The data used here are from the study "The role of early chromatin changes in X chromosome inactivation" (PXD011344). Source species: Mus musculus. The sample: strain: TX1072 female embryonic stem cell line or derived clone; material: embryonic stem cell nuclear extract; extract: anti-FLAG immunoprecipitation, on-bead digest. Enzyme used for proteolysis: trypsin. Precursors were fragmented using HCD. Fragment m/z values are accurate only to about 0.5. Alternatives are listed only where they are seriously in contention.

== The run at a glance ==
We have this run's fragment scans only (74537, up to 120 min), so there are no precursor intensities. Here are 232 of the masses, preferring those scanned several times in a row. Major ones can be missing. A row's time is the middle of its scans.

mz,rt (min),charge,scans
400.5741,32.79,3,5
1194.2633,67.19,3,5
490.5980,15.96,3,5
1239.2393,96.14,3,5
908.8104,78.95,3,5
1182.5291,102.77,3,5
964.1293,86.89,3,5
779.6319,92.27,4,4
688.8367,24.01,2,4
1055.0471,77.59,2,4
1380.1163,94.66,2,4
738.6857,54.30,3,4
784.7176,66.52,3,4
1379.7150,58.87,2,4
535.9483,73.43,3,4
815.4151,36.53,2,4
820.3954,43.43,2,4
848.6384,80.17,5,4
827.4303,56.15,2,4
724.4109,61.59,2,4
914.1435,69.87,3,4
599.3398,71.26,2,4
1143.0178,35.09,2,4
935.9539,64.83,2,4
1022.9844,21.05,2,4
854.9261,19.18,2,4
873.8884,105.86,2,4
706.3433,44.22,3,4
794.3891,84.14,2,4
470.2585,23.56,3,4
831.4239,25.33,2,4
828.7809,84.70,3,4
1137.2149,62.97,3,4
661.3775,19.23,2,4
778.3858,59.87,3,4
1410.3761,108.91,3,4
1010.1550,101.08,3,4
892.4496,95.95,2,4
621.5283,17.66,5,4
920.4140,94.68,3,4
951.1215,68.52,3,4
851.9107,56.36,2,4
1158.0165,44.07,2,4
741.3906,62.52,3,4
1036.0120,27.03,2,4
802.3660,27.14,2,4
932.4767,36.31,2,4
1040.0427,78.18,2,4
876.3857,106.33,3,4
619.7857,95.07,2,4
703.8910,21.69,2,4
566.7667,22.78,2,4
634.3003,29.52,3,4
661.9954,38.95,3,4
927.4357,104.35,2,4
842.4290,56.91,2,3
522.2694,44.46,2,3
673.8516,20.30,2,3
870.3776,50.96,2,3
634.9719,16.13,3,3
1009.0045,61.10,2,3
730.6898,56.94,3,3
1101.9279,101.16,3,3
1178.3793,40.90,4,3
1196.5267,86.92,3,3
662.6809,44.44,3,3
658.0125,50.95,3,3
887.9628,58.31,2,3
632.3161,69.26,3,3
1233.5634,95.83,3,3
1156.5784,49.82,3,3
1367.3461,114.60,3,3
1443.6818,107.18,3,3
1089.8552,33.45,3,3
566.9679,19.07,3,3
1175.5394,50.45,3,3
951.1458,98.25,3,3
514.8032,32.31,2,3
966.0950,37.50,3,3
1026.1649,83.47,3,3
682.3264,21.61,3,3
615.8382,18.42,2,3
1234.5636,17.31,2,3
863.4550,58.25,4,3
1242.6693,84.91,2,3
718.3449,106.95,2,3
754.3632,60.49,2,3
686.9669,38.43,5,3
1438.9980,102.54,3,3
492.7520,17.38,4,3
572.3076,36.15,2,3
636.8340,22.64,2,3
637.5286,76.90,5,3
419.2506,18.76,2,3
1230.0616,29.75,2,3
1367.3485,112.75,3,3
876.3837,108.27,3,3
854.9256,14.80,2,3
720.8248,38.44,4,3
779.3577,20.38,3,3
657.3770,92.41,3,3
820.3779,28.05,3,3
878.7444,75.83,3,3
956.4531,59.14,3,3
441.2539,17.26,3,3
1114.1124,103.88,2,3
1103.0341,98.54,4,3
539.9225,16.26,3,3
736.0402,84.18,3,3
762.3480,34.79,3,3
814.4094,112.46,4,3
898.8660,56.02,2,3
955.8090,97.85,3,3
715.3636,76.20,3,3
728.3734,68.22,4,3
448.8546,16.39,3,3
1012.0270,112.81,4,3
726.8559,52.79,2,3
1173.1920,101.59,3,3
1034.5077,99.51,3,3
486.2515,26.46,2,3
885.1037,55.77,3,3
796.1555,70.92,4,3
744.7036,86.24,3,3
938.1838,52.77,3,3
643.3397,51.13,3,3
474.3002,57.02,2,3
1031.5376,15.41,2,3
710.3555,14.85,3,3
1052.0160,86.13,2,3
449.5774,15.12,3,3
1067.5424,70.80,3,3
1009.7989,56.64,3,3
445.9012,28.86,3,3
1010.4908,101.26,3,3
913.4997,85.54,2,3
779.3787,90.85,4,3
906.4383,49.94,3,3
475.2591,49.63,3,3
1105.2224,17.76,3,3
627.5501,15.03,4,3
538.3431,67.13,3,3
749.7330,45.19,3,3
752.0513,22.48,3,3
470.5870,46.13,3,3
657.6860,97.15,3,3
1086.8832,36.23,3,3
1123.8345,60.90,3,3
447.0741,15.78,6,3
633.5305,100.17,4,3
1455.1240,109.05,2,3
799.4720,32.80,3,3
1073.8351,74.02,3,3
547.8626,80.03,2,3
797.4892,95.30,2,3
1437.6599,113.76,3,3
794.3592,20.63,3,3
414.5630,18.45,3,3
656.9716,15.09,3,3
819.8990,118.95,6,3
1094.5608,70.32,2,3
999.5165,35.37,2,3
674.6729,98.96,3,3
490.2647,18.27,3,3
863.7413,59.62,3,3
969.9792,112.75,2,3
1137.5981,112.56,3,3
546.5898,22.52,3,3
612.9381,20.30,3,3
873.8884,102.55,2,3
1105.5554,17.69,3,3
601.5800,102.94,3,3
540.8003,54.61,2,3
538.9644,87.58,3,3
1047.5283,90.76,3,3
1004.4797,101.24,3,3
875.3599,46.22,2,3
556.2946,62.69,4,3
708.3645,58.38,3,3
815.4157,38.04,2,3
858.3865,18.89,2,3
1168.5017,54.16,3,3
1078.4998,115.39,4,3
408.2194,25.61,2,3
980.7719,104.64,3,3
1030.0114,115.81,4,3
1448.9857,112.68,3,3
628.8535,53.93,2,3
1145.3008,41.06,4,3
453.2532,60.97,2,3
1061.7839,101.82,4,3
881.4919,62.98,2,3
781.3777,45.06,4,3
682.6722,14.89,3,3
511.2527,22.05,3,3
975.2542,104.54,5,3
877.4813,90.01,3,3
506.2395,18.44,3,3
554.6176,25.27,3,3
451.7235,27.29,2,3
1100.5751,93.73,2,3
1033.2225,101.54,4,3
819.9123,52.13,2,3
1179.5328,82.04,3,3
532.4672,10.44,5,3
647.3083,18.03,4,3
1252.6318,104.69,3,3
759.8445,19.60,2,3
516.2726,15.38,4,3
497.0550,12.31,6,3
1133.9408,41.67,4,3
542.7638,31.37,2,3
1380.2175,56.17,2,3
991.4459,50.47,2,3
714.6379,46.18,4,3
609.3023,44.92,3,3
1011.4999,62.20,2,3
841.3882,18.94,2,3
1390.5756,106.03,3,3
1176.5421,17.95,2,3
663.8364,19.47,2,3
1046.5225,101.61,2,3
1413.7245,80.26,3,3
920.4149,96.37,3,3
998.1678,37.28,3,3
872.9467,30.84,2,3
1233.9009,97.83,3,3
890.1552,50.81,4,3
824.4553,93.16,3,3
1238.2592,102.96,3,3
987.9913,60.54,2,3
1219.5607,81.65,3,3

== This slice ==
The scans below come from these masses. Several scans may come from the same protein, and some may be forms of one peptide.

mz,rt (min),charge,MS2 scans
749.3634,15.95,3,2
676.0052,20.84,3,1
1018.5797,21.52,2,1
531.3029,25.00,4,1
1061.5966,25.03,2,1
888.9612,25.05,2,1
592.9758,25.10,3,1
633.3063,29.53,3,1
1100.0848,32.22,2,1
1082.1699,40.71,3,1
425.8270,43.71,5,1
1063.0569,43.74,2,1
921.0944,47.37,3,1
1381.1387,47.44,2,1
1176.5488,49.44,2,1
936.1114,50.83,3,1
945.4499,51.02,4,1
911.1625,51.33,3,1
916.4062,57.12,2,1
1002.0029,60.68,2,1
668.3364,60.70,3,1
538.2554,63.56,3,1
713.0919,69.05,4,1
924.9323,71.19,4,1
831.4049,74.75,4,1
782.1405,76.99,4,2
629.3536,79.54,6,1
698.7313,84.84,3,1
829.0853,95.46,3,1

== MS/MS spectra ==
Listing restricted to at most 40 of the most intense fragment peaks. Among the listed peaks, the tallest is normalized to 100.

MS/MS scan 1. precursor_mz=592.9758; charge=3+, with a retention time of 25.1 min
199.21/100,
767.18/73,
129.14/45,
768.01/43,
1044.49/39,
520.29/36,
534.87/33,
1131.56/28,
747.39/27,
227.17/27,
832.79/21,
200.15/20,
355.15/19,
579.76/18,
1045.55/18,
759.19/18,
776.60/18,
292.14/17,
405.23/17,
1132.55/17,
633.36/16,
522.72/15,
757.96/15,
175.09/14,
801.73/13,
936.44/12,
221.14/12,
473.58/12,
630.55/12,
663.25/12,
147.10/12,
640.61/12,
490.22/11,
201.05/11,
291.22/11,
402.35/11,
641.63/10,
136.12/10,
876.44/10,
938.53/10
Fragment assignments:
147.10	y1 +K
291.22	y3 +SG
405.23	y4 +N
520.29	y5 +D
633.36	y6 +I
747.39	y7 +N
876.44	y8 +E
1044.49	y10 +PA
522.72	y10^2
1131.56	y11 +S
630.55	y12^2 +K
832.79	y15^2 +LQY
227.17	b2 +LL
355.15	b3 +Q
129.14	y1-H2O
199.21	a2
136.12	Y immonium
1045.55	y10 M+1
1132.55	y11 M+1
ID: LLQYKSPAENIDNSGK
Posterior probability: 99%

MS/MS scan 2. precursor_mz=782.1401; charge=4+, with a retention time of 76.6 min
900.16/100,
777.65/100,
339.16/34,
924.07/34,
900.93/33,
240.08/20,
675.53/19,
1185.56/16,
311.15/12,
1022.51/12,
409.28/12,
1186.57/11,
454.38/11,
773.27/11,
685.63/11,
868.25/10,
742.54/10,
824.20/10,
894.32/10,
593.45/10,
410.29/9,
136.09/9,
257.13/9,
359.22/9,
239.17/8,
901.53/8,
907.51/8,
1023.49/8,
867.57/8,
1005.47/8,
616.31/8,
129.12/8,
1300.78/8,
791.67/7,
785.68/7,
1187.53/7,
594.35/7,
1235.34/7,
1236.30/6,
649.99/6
Fragment assignments: no assignments
ID: unknown

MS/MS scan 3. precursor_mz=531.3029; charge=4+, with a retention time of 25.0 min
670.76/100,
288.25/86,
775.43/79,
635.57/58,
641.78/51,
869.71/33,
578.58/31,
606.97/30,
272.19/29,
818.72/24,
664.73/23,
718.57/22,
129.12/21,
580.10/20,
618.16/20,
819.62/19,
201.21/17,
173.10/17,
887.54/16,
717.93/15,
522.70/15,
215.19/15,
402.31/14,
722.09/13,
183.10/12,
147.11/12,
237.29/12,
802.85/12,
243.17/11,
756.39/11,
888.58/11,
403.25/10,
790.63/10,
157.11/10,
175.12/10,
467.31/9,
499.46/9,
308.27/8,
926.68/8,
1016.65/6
Fragment assignments:
147.11	y1 +K
887.54	y8
1016.65	y9 +E
722.09	y13^2
790.63	y14^2 +H
869.71	y16^2 +TG
580.10	y16^3
641.78	y18^3 +AL
670.76	y19^3 +S
201.21	b2 +IS
272.19	b3 +A
718.57	b14^2
129.12	y1-H2O
183.10	b2-H2O
775.43	b8-H2O
173.10	a2
618.16	b12^2 or y17^3
888.58	y8 M+1
ID: ISALTGHLANKEAEVAKLEK
Posterior probability: 99%

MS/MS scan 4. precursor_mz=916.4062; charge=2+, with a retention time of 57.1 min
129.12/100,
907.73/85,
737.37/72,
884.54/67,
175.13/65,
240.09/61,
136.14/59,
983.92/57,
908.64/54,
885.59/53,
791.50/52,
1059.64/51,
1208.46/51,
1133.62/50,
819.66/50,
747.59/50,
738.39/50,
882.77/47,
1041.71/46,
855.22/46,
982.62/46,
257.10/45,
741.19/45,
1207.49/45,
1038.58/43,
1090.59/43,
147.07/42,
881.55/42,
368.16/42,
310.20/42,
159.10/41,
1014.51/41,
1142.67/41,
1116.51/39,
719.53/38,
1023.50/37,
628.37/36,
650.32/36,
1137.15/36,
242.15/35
Fragment assignments: no assignments
ID: not identified

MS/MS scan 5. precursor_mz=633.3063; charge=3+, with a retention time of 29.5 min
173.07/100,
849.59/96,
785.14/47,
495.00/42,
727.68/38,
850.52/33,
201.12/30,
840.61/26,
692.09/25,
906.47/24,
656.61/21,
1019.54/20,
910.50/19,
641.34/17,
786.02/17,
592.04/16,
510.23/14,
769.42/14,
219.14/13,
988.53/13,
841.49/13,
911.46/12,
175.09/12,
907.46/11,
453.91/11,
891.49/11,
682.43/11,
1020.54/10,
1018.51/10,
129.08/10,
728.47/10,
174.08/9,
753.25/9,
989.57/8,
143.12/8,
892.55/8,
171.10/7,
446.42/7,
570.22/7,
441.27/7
Fragment assignments:
175.09	y1 +R
441.27	y3 +HE
570.22	y4 +E
641.34	y5 +A
769.42	y6 +K
906.47	y7 +H
453.91	y7^2
1019.54	y8 +I
510.23	y8^2
592.04	y9^2 +Y
656.61	y10^2 +E
692.09	y11^2 +A
727.68	y12^2 +A
785.14	y13^2 +D
849.59	y14^2 +E
201.12	b2 +SL
840.61	y14-H2O^2
173.07	a2
907.46	y7 M+1
1020.54	y8 M+1
ID: SLEDAAEYIHKAEHER
Posterior probability: 99%

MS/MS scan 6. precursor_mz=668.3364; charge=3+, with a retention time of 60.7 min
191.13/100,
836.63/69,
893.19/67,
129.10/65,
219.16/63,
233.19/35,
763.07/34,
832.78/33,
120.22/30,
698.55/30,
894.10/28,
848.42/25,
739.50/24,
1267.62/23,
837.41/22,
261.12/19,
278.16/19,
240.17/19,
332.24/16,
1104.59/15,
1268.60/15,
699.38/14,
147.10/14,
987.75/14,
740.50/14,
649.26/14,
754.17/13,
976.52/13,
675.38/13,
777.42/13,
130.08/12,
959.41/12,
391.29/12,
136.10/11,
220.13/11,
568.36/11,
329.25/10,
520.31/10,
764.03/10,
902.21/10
Fragment assignments:
147.10	y1 +K
278.16	y2 +M
391.29	y3 +I
520.31	y4 +E
649.26	y5 +E
777.42	y6 +Q
848.42	y7 +A
976.52	y8 +Q
1104.59	y9 +Q
1267.62	y10 +Y
698.55	y11^2 +K
763.07	y12^2 +E
836.63	y13^2 +F
893.19	y14^2 +L
219.16	b2 +AF
332.24	b3 +L
240.17	b4^2 +F
129.10	y1-H2O
191.13	a2
261.12	y2-NH3 or y4^2
120.22	F immonium
136.10	Y immonium
1268.60	y10 M+1
ID: AFLFEKYQQAQEEIMK
Posterior probability: 99%

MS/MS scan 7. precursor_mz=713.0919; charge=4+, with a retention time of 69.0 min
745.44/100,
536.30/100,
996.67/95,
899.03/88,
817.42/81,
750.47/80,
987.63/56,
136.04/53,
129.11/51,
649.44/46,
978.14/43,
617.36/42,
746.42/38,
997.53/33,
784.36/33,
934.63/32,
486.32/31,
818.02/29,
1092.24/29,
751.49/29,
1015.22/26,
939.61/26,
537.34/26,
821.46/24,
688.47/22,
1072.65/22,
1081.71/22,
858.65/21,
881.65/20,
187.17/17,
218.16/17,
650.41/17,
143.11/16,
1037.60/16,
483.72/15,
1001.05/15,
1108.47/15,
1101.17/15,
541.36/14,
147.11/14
Fragment assignments:
147.11	y1 +K
649.44	y7
817.42	y9 +AP
987.63	b12
1101.17	b25^2
129.11	y1-H2O
1015.22	y22-H2O^2
1092.24	b25-H2O^2
746.42	y8 or b9
650.41	y7 M+1
ID: MAAAGGTVSGPSSACKPGRSTTGAPSAAADSK
Posterior probability: 55%

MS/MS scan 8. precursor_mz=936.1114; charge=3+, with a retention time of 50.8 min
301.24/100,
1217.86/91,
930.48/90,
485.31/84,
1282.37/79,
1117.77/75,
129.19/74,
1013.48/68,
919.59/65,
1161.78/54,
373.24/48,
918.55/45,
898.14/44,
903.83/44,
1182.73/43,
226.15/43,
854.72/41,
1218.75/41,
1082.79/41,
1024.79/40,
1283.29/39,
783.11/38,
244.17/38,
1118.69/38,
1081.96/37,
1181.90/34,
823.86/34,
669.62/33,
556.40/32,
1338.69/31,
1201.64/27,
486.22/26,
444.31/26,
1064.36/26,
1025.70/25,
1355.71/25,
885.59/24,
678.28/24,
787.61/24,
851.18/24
Fragment assignments:
301.24	y3 +PGK
485.31	y5 +PS
556.40	y6 +A
885.59	y9 +TDL
1013.48	y10 +Q
1201.64	y12 +ST
1338.69	y13 +H
851.18	y16^2 +QSF
1024.79	y19^2 +LSF
1081.96	y20^2 +D
1117.77	y21^2 +A
1181.90	y22^2 +E
1217.86	y23^2 +A
1282.37	y24^2 +E
244.17	b2 +DK
373.24	b3 +E
444.31	b4 +A
1161.78	b21^2
129.19	y1-H2O
226.15	b2-H2O
669.62	y7 or y13^2
930.48	p-H2O^3
486.22	y5 M+1
ID: DKEAEADLSFQSFHSTQTDLAPSPGK
Posterior probability: 99%

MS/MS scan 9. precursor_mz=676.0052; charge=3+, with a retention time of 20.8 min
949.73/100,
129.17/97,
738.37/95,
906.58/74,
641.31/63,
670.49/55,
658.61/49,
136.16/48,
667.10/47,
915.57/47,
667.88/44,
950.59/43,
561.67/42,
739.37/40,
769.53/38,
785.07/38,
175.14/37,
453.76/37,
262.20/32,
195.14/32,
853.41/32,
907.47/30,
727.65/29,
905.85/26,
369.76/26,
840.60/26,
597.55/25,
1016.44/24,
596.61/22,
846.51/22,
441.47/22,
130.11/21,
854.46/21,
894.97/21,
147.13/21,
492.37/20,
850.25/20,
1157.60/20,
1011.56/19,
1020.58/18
Against scan 5, this peptide measures about 128.10 Da heavier. Recurring here: that scan's y1, y3, y5, y6, y7, y7^2, y12^2 and y13^2.
Fragment assignments:
175.14	y1 +R
441.47	y3 +HE
641.31	y5 +AE
769.53	y6 +K
906.58	y7 +H
453.76	y7^2
727.65	y12^2
785.07	y13^2 +D
905.85	y15^2 +LE
949.73	y16^2 +S
840.60	y14-H2O^2
670.49	p-H2O^3
136.16	Y immonium
907.47	y7 M+1
ID: KSLEDAAEYIHKAEHER
Posterior probability: 99%

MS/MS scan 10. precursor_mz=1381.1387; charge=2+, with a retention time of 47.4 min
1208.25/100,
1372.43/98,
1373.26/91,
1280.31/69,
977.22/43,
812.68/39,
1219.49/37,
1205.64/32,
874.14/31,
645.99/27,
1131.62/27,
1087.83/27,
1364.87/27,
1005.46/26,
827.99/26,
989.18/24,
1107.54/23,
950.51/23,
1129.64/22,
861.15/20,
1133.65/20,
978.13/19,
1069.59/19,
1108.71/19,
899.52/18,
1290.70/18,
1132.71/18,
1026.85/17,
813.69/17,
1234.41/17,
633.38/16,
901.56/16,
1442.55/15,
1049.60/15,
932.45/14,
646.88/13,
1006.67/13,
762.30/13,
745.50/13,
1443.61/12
Fragment assignments:
633.38	y6
762.30	y7 +E
861.15	y8 +V
932.45	y9 +A
1442.55	y13
1280.31	y22^2
1208.25	b21^2
1372.43	p-H2O^2
1443.61	y13 M+1
ID: SDTNEWNKNDDRLLQAVENGDAEK
Posterior probability: 90%

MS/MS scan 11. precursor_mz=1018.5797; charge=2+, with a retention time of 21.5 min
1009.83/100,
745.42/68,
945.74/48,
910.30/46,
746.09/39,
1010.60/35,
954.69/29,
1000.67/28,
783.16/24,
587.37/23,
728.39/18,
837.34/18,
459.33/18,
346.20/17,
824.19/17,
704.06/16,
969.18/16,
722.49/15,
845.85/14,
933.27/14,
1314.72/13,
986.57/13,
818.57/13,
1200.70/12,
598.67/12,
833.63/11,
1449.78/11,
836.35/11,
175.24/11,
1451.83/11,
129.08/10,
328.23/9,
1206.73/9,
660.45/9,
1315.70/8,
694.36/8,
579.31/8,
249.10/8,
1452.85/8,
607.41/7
Fragment assignments:
346.20	y3 +QAK
459.33	y4 +L
587.37	y5 +K
1200.70	y10
1314.72	y11 +N
1451.83	y12 +H
783.16	y13^2 +L
833.63	y14^2 +T
969.18	y17^2 +ASL
722.49	b7
836.35	b8 +N
1206.73	b11 +KEL
1449.78	b13 +QD
910.30	b16^2 +KLQ
945.74	b17^2 +A
129.08	y1-H2O
328.23	y3-H2O
818.57	b8-H2O
694.36	a7
1009.83	p-H2O^2
1315.70	y11 M+1
1452.85	y12 M+1
ID: VASLTLHNKELQDKLQAK
Posterior probability: 99%

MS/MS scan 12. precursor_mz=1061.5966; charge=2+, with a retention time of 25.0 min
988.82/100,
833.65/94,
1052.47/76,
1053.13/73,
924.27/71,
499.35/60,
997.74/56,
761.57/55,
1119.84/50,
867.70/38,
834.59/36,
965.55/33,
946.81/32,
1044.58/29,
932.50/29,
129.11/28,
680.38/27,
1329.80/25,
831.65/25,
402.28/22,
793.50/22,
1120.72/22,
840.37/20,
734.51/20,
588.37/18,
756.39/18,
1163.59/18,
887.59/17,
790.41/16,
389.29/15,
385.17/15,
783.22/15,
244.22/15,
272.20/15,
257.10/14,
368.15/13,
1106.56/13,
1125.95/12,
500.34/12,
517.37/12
The same neutral mass as scan 3, in a different charge state and at about the same time. Shared peaks include scan 3's b3, y8 and y14^2.
Fragment assignments:
389.29	y3 +LEK
517.37	y4 +K
588.37	y5 +A
887.59	y8 +AEV
1329.80	y12
790.41	y14^2 +HL
272.20	b3 +ISA
385.17	b4 +L
680.38	b7 +TGH
793.50	b8 +L
1106.56	b11 +ANK
867.70	b17^2
924.27	b18^2 +L
988.82	b19^2 +E
129.11	y1-H2O
499.35	y4-H2O
244.22	a3
1052.47	p-H2O^2
500.34	y4-H2O M+1
ID: ISALTGHLANKEAEVAKLEK
Posterior probability: 99%

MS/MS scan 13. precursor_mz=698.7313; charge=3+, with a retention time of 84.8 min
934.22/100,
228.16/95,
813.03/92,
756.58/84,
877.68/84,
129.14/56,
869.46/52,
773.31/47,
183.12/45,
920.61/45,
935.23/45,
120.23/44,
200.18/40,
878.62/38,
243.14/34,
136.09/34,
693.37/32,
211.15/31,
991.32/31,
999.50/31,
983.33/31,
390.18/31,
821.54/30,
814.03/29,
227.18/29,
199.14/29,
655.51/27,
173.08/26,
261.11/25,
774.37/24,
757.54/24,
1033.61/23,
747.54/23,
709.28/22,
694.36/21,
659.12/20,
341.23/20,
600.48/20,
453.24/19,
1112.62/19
Fragment assignments:
773.31	y6
756.58	y13^2
813.03	y14^2 +I
991.32	y18^2
747.54	y13-H2O^2
183.12	b2-H2O
173.08	a2
774.37	y6 M+1
ID: LSDPGISITVLPKDILQER
Posterior probability: 35%

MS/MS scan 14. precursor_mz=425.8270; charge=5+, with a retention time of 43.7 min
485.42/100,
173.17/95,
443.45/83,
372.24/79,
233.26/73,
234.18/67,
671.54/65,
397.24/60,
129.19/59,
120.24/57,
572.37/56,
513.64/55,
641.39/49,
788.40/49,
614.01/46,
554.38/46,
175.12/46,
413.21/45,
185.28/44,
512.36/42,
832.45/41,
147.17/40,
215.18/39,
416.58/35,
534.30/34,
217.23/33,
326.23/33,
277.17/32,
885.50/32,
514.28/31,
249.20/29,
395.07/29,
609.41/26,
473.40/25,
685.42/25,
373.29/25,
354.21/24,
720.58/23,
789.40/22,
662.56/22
Fragment assignments:
147.17	y1 +K
234.18	y2 +S
397.24	y3 +Y
534.30	y4 +H
832.45	y7 +NAL
614.01	y11^2
671.54	y12^2 +D
372.24	b4
572.37	b6 +LS
685.42	b7 +L
662.56	y12-H2O^2
354.21	b4-H2O
554.38	b6-H2O
129.19	b3^2 or y1-H2O
373.29	b4 M+1
ID: KGADLSLVDSLGHNALHYSK
Posterior probability: 99%

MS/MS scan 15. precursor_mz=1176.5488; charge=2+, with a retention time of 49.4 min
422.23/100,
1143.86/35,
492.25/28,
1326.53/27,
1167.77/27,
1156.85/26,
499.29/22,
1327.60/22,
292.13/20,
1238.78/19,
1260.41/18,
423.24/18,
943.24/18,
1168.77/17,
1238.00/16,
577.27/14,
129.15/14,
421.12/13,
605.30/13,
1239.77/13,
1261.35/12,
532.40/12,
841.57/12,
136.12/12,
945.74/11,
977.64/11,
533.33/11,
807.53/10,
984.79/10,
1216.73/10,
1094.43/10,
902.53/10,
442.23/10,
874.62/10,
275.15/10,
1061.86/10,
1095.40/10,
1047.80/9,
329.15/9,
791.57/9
Fragment assignments: no assignments
ID: unidentified

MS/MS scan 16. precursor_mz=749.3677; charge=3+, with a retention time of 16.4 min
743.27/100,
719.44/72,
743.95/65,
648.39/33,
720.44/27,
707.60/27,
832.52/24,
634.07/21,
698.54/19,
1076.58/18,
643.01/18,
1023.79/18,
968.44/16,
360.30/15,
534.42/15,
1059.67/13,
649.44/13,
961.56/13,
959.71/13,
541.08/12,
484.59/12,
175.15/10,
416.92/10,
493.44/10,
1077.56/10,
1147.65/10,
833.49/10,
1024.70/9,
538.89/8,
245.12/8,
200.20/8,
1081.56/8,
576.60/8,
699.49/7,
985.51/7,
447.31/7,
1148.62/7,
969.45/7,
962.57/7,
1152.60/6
Fragment assignments:
175.15	y1 +R
648.39	y5
719.44	y6 +A
360.30	y6^2
1076.58	y9 +TQQ
538.89	y9^2
1147.65	y10 +A
1059.67	y19^2
245.12	y2-NH3
1081.56	b10-H2O
1152.60	b11-H2O
743.27	p-H2O^3
649.44	y5 M+1
720.44	y6 M+1
1077.56	y9 M+1
1148.62	y10 M+1
ID: QSWLQEQAAGATQQAEKESR
Posterior probability: 90%

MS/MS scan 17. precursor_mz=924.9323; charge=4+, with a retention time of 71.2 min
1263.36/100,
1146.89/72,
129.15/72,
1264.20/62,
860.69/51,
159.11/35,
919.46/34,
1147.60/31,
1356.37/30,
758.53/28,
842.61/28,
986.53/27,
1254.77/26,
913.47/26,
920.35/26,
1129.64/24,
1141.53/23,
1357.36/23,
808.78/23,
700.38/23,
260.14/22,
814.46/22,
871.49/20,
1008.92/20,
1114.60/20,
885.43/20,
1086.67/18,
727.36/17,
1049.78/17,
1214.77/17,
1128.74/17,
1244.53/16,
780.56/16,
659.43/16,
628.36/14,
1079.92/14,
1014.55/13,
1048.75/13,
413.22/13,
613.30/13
Fragment assignments:
613.30	y4
700.38	y5 +S
814.46	y6 +N
885.43	y7 +A
1014.55	y8 +E
1129.64	y9 +D
1244.53	y10 +D
1114.60	y18^2
1214.77	y20^2 +EA
1263.36	y21^2 +P
1356.37	y22^2 +W
1146.89	y29^3
260.14	b2 +MK
986.53	b9
1048.75	y17-H2O^2
842.61	y21^3 or y14-H2O^2
159.11	W immonium
ID: MKPSDLSQVWPEANQHFSKEIDDEANSYFQR
Posterior probability: 90%

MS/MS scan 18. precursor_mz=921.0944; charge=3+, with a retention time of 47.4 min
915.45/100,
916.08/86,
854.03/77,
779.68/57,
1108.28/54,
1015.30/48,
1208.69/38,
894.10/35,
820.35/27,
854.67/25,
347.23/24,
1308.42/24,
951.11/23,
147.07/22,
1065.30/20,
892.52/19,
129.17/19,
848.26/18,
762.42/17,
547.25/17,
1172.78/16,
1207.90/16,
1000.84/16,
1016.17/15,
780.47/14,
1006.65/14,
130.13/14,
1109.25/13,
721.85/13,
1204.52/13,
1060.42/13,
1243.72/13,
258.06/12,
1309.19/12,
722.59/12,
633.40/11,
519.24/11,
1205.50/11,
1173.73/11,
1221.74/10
The same neutral mass as scan 10, in a different charge state and at about the same time. The peaks in common include scan 10's b21^2, y6 and y7.
Fragment assignments:
147.07	y1 +K
347.23	y3 +AE
519.24	y5 +GD
633.40	y6 +N
762.42	y7 +E
1060.42	y10 +QAV
721.85	y13^2 +RLL
779.68	y14^2 +D
894.10	y16^2 +ND
1015.30	y18^2 +NK
1108.28	y19^2 +W
1172.78	y20^2 +E
820.35	y21^3 +N
854.03	y22^3 +T
547.25	b5
1204.52	b10
951.11	b16^2
1000.84	b17^2 +V
1065.30	b18^2 +E
1207.90	b21^2 +NGD
1243.72	b22^2 +A
1308.42	b23^2 +E
129.17	y1-H2O
258.06	y2-H2O
1205.50	b10 M+1
ID: SDTNEWNKNDDRLLQAVENGDAEK
Posterior probability: 99%

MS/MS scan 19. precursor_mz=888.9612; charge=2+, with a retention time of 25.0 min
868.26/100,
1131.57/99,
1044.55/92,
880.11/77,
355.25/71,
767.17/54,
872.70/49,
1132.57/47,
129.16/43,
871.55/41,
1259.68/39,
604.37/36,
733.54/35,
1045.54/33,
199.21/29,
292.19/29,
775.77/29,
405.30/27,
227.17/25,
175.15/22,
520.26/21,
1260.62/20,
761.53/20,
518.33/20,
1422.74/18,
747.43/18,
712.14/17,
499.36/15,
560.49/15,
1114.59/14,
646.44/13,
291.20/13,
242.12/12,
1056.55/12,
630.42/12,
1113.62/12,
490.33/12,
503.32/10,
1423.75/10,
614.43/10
The same neutral mass as scan 1, in a different charge state and at about the same time. Recurring here: that scan's b3, y3, y4, y5, y7, y10, y11 and y12^2.
Fragment assignments:
291.20	y3 +SGK
405.30	y4 +N
520.26	y5 +D
747.43	y7 +NI
1044.55	y10 +PAE
1131.57	y11 +S
1259.68	y12 +K
630.42	y12^2
1422.74	y13 +Y
712.14	y13^2
775.77	y14^2 +Q
227.17	b2 +LL
355.25	b3 +Q
518.33	b4 +Y
646.44	b5 +K
733.54	b6 +S
129.16	y1-H2O
503.32	y5-NH3
1113.62	y11-H2O
1114.59	y11-NH3
199.21	a2
490.33	a4
880.11	p-H2O^2
1045.54	y10 M+1
1132.57	y11 M+1
1260.62	y12 M+1
1423.75	y13 M+1
ID: LLQYKSPAENIDNSGK
Posterior probability: 99%

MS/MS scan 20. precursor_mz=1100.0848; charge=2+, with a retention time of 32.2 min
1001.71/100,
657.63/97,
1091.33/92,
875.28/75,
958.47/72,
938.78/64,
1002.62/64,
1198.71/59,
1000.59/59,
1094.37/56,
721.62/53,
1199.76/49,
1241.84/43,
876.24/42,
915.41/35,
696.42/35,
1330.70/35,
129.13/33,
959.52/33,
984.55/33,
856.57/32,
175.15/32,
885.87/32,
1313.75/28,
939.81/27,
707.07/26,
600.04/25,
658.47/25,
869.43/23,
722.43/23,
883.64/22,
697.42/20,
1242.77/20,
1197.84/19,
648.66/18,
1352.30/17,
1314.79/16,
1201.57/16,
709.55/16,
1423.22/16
Fragment assignments:
175.15	y1 +R
915.41	y8
1330.70	y12
869.43	b8
1197.84	b11 +SQL
1313.75	y12-NH3
1091.33	p-H2O^2
1314.79	y12-NH3 M+1
ID: LKEALNSLSQLSYSTSSSKR
Posterior probability: 90%

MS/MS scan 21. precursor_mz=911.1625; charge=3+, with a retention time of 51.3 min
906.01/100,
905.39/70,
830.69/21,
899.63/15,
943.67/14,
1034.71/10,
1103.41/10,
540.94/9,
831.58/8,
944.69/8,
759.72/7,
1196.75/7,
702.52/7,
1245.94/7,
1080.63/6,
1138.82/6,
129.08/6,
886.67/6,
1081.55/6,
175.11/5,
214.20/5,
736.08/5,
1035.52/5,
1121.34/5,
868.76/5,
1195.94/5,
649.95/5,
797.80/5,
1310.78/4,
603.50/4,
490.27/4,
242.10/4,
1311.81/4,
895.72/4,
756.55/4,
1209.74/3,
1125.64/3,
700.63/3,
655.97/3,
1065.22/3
Fragment assignments:
175.11	y1 +R
490.27	y4 +TTL
603.50	y5 +I
702.52	y6 +V
943.67	y8 +LQ
1080.63	y9 +H
540.94	y9^2
1209.74	y10 +E
1310.78	y11 +T
655.97	y11^2
906.01	y16^2
1034.71	y18^2 +KE
1103.41	y19^2 +H
1138.82	y20^2 +A
1245.94	y22^2 +VD
242.10	b2 +QL
1065.22	b19^2
214.20	a2
830.69	y7 or y22^3
905.39	p-H2O^3
944.69	y8 M+1
1311.81	y11 M+1
ID: QLVDAHKENSVSITEHLQVITTLR
Posterior probability: 99%

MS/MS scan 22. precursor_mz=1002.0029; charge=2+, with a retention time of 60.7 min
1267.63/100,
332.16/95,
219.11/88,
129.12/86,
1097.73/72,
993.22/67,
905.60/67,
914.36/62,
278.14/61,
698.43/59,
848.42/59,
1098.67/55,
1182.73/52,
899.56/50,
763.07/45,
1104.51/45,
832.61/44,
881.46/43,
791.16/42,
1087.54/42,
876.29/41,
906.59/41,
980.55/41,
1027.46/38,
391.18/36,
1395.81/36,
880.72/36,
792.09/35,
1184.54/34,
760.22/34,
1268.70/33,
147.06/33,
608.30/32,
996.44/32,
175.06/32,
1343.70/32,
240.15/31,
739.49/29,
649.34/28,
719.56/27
The same neutral mass as scan 6, in a different charge state and at about the same time. Shared peaks include that scan's y2, y3, y5, y7, y9, y10, y11^2 and y12^2.
Fragment assignments:
147.06	y1 +K
278.14	y2 +M
391.18	y3 +I
649.34	y5 +EE
848.42	y7 +AQ
1104.51	y9 +QQ
1267.63	y10 +Y
1395.81	y11 +K
698.43	y11^2
763.07	y12^2 +E
219.11	b2 +AF
332.16	b3 +L
608.30	b5 +FE
899.56	b7 +KY
1027.46	b8 +Q
129.12	y1-H2O
719.56	b6-NH3
881.46	b7-H2O
993.22	p-H2O^2
1268.70	y10 M+1
ID: AFLFEKYQQAQEEIMK
Posterior probability: 99%

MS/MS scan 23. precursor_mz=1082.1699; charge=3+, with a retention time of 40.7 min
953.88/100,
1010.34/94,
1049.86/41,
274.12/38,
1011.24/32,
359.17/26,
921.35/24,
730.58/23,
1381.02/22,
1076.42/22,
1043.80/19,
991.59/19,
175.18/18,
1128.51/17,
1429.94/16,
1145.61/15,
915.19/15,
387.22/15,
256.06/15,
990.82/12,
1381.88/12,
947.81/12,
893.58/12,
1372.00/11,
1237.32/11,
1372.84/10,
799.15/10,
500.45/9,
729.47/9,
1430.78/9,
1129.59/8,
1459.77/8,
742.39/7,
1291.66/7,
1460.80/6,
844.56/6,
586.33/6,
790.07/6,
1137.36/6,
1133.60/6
Fragment assignments:
175.18	y1 +R
500.45	y4 +VII
729.47	y6 +ND
1133.60	y10
1291.66	y12 +GT
1459.77	y14 +PA
730.58	y14^2
799.15	y15^2 +H
1010.34	y19^2
1137.36	y21^2 +SS[+79.9663]
921.35	y26^3
1429.94	y27^2 +P
274.12	b3 +ASD
387.22	b4 +I
893.58	b17^2
790.07	y15-H2O^2
256.06	b3-H2O
359.17	a4
947.81	y27-H2O^3 or y27-NH3^3
953.88	y27^3 or b29-H3PO4^3
991.59	y28^3 or b30-H3PO4^3
1381.02	y26^2 or y27-H3PO4^2
1049.86	p-H3PO4^3
1076.42	p-H2O^3
1460.80	y14 M+1
ID: ASDIPSSDAKSS[+79.9663]PPVEHPAGTSTTDNDVIIR
Posterior probability: 65%
Not ruled out: ASDIPSSDAKS[+79.9663]SPPVEHPAGTSTTDNDVIIR (10%); ASDIPSS[+79.9663]DAKSSPPVEHPAGTSTTDNDVIIR (5%)
The fragments leave the site open.

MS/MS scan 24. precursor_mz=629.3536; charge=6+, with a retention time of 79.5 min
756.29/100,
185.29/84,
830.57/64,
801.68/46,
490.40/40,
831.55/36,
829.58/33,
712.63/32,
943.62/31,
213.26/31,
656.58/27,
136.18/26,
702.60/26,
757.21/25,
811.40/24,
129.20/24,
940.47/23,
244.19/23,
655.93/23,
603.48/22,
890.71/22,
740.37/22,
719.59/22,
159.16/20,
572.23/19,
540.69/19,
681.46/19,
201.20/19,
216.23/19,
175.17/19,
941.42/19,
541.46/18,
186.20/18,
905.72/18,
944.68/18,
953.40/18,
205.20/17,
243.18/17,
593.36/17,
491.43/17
Fragment assignments:
175.17	y1 +R
490.40	y4 +TTL
603.48	y5 +I
702.60	y6 +V
830.57	y7 +Q
943.62	y8 +L
655.93	y11^2 +TEH
712.63	y12^2 +I
756.29	y13^2 +S
213.26	b2 +VL
185.29	a2
491.43	y4 M+1
831.55	y7 M+1
944.68	y8 M+1
ID: VLNELTQLKQLVDAHKENSVSITEHLQVITTLR picked at isotope +1
Posterior probability: 85%

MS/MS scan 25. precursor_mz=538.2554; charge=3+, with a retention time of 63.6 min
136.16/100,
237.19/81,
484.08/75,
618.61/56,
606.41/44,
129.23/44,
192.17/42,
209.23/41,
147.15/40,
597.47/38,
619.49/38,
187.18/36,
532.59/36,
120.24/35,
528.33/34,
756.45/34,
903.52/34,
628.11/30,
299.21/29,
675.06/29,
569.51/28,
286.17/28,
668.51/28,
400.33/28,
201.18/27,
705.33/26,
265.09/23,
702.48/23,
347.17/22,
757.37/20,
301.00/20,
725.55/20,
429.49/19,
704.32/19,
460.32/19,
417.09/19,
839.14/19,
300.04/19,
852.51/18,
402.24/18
Fragment assignments: no assignments
ID: unassigned

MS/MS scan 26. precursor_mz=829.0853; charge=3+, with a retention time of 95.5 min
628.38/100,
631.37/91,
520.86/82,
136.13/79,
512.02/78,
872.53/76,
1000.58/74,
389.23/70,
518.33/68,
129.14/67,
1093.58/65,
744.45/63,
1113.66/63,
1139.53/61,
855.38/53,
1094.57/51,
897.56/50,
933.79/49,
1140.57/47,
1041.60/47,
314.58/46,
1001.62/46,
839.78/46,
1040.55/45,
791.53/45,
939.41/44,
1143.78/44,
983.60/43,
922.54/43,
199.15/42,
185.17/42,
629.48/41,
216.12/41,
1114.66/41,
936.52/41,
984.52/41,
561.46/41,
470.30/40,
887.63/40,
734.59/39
Fragment assignments: no assignments
ID: not identified

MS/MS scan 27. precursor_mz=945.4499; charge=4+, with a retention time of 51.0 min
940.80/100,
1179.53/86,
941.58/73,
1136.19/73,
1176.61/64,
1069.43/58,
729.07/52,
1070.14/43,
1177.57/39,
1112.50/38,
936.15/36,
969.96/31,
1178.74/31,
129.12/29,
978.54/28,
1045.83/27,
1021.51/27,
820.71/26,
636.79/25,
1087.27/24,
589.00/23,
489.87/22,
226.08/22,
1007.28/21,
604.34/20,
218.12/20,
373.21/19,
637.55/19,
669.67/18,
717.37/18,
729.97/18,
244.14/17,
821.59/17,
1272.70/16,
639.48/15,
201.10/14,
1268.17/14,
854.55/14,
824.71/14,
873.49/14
Fragment assignments:
218.12	y2 +AK
604.34	y6
717.37	y7 +I
636.79	y13^2
729.07	y15^2 +PS
1087.27	y22^2
969.96	y28^3
1007.28	y29^3 +L
1045.83	y30^3 +D
1112.50	y32^3 +EA
1136.19	y33^3 +A
244.14	b2 +DK
373.21	b3 +E
1021.51	b29^3
129.12	y1-H2O
201.10	y2-NH3
226.08	b2-H2O
1069.43	b19^2 or y31^3
1272.70	y13 or y25^2
ID: DKEAEADLSFQSFHSTQTDLAPSPGKASDIPSSDAK picked at isotope +1
Posterior probability: 90%

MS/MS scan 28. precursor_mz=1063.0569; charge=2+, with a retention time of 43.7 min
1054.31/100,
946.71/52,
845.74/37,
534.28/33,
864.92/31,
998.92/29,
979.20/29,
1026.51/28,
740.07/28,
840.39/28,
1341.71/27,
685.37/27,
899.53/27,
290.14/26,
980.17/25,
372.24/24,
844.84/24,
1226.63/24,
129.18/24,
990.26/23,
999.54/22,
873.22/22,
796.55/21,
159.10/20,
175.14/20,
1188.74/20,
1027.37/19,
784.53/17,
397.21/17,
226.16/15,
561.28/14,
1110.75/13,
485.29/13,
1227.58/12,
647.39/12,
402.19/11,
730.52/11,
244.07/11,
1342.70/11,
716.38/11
Same neutral mass as scan 14, in a different charge state and at about the same time. Recurring here: that scan's b4, b7, y3 and y4.
Fragment assignments:
397.21	y3 +YSK
534.28	y4 +H
647.39	y5 +L
1026.51	y9
1226.63	y11 +SL
1341.71	y12 +D
998.92	y19^2
372.24	b4
485.29	b5 +L
685.37	b7 +SL
784.53	b8 +V
899.53	b9 +D
740.07	b15^2
796.55	b16^2 +L
864.92	b17^2 +H
946.71	b18^2 +Y
129.18	y1-H2O
561.28	y10-H2O^2
990.26	b19^2 or y19-H2O^2
1054.31	p-H2O^2
1027.37	y9 M+1
1227.58	y11 M+1
1342.70	y12 M+1
ID: KGADLSLVDSLGHNALHYSK
Posterior probability: 99%

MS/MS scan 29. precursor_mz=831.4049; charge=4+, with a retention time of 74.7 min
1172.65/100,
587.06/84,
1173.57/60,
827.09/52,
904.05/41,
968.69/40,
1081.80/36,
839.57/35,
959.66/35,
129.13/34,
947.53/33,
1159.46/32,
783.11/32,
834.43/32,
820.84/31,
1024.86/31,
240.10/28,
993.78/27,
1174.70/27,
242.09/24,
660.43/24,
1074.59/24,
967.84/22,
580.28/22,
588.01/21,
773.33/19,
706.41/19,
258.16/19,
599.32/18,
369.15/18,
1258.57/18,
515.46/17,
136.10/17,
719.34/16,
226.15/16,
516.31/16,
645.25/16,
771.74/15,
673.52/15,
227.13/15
Fragment assignments:
719.34	y6
834.43	y7 +D
947.53	y8 +L
1172.65	y10 +PQ
587.06	y10^2
660.43	y11^2 +F
783.11	y13^2 +NM
839.57	y14^2 +L
904.05	y15^2 +E
967.84	y16^2 +Q
1024.86	y17^2 +L
240.10	b2-NH3
369.15	b3-NH3
645.25	b5-NH3
773.33	b6-NH3
1159.46	b9-NH3
993.78	b16-H2O^2
129.13	y1-H2O or b2^2
515.46	b8-H2O^2 or b4-H2O
827.09	p-H2O^4
1173.57	y10 M+1
ID: QQEFEQKEEVLQELNMFPQLDDEATRK
Posterior probability: 90%

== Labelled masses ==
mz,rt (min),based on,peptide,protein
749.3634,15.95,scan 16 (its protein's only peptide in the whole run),QSWLQEQAAGATQQAEKESR,Cep152 (rests on one peptide)
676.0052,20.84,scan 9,KSLEDAAEYIHKAEHER,Rai14
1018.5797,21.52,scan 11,VASLTLHNKELQDKLQAK,Rai14
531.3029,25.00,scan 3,ISALTGHLANKEAEVAKLEK,Rai14
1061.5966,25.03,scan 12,ISALTGHLANKEAEVAKLEK,Rai14
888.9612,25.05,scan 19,LLQYKSPAENIDNSGK,Rai14
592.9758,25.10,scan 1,LLQYKSPAENIDNSGK,Rai14
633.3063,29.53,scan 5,SLEDAAEYIHKAEHER,Rai14
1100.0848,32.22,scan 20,LKEALNSLSQLSYSTSSSKR,Rai14
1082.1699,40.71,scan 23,ASDIPSSDAKSS[+79.9663]PPVEHPAGTSTTDNDVIIR (site uncertain),Rai14
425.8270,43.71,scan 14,KGADLSLVDSLGHNALHYSK,Rai14
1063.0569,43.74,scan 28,KGADLSLVDSLGHNALHYSK,Rai14
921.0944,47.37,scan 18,SDTNEWNKNDDRLLQAVENGDAEK,Rai14
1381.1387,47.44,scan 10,SDTNEWNKNDDRLLQAVENGDAEK,Rai14
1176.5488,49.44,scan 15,unknown,-
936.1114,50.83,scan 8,DKEAEADLSFQSFHSTQTDLAPSPGK,Rai14
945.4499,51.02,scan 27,DKEAEADLSFQSFHSTQTDLAPSPGKASDIPSSDAK picked at isotope +1,Rai14
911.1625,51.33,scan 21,QLVDAHKENSVSITEHLQVITTLR,Rai14
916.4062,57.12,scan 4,unknown,-
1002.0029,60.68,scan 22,AFLFEKYQQAQEEIMK,Rai14
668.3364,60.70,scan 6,AFLFEKYQQAQEEIMK,Rai14
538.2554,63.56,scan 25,unknown,-
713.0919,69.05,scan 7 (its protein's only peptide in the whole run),MAAAGGTVSGPSSACKPGRSTTGAPSAAADSK (uncertain),"Hectd1, if the peptide is right (rests on one peptide)"
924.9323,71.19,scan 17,MKPSDLSQVWPEANQHFSKEIDDEANSYFQR,Cnot1
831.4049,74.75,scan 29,QQEFEQKEEVLQELNMFPQLDDEATRK,Gnl3l
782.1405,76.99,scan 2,unknown,-
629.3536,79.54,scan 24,VLNELTQLKQLVDAHKENSVSITEHLQVITTLR picked at isotope +1,Rai14
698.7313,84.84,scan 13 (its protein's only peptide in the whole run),LSDPGISITVLPKDILQER (only a guess),"Jak2, if the peptide is right (rests on one peptide)"
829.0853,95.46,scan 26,unknown,-

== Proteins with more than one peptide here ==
- Scans 1, 3, 5, 6, 8, 9, 10, 11, 12, 14, 18, 19, 20, 21, 22, 23, 24, 27 and 28: 14 peptides of Ankycorbin (Rai14, Q9EP71). These scans cover residues 11-34, 105-120, 207-226, 356-373, 377-433, 595-610, 666-682, 708-740, 750-769 and 893-912 of its 979 residues.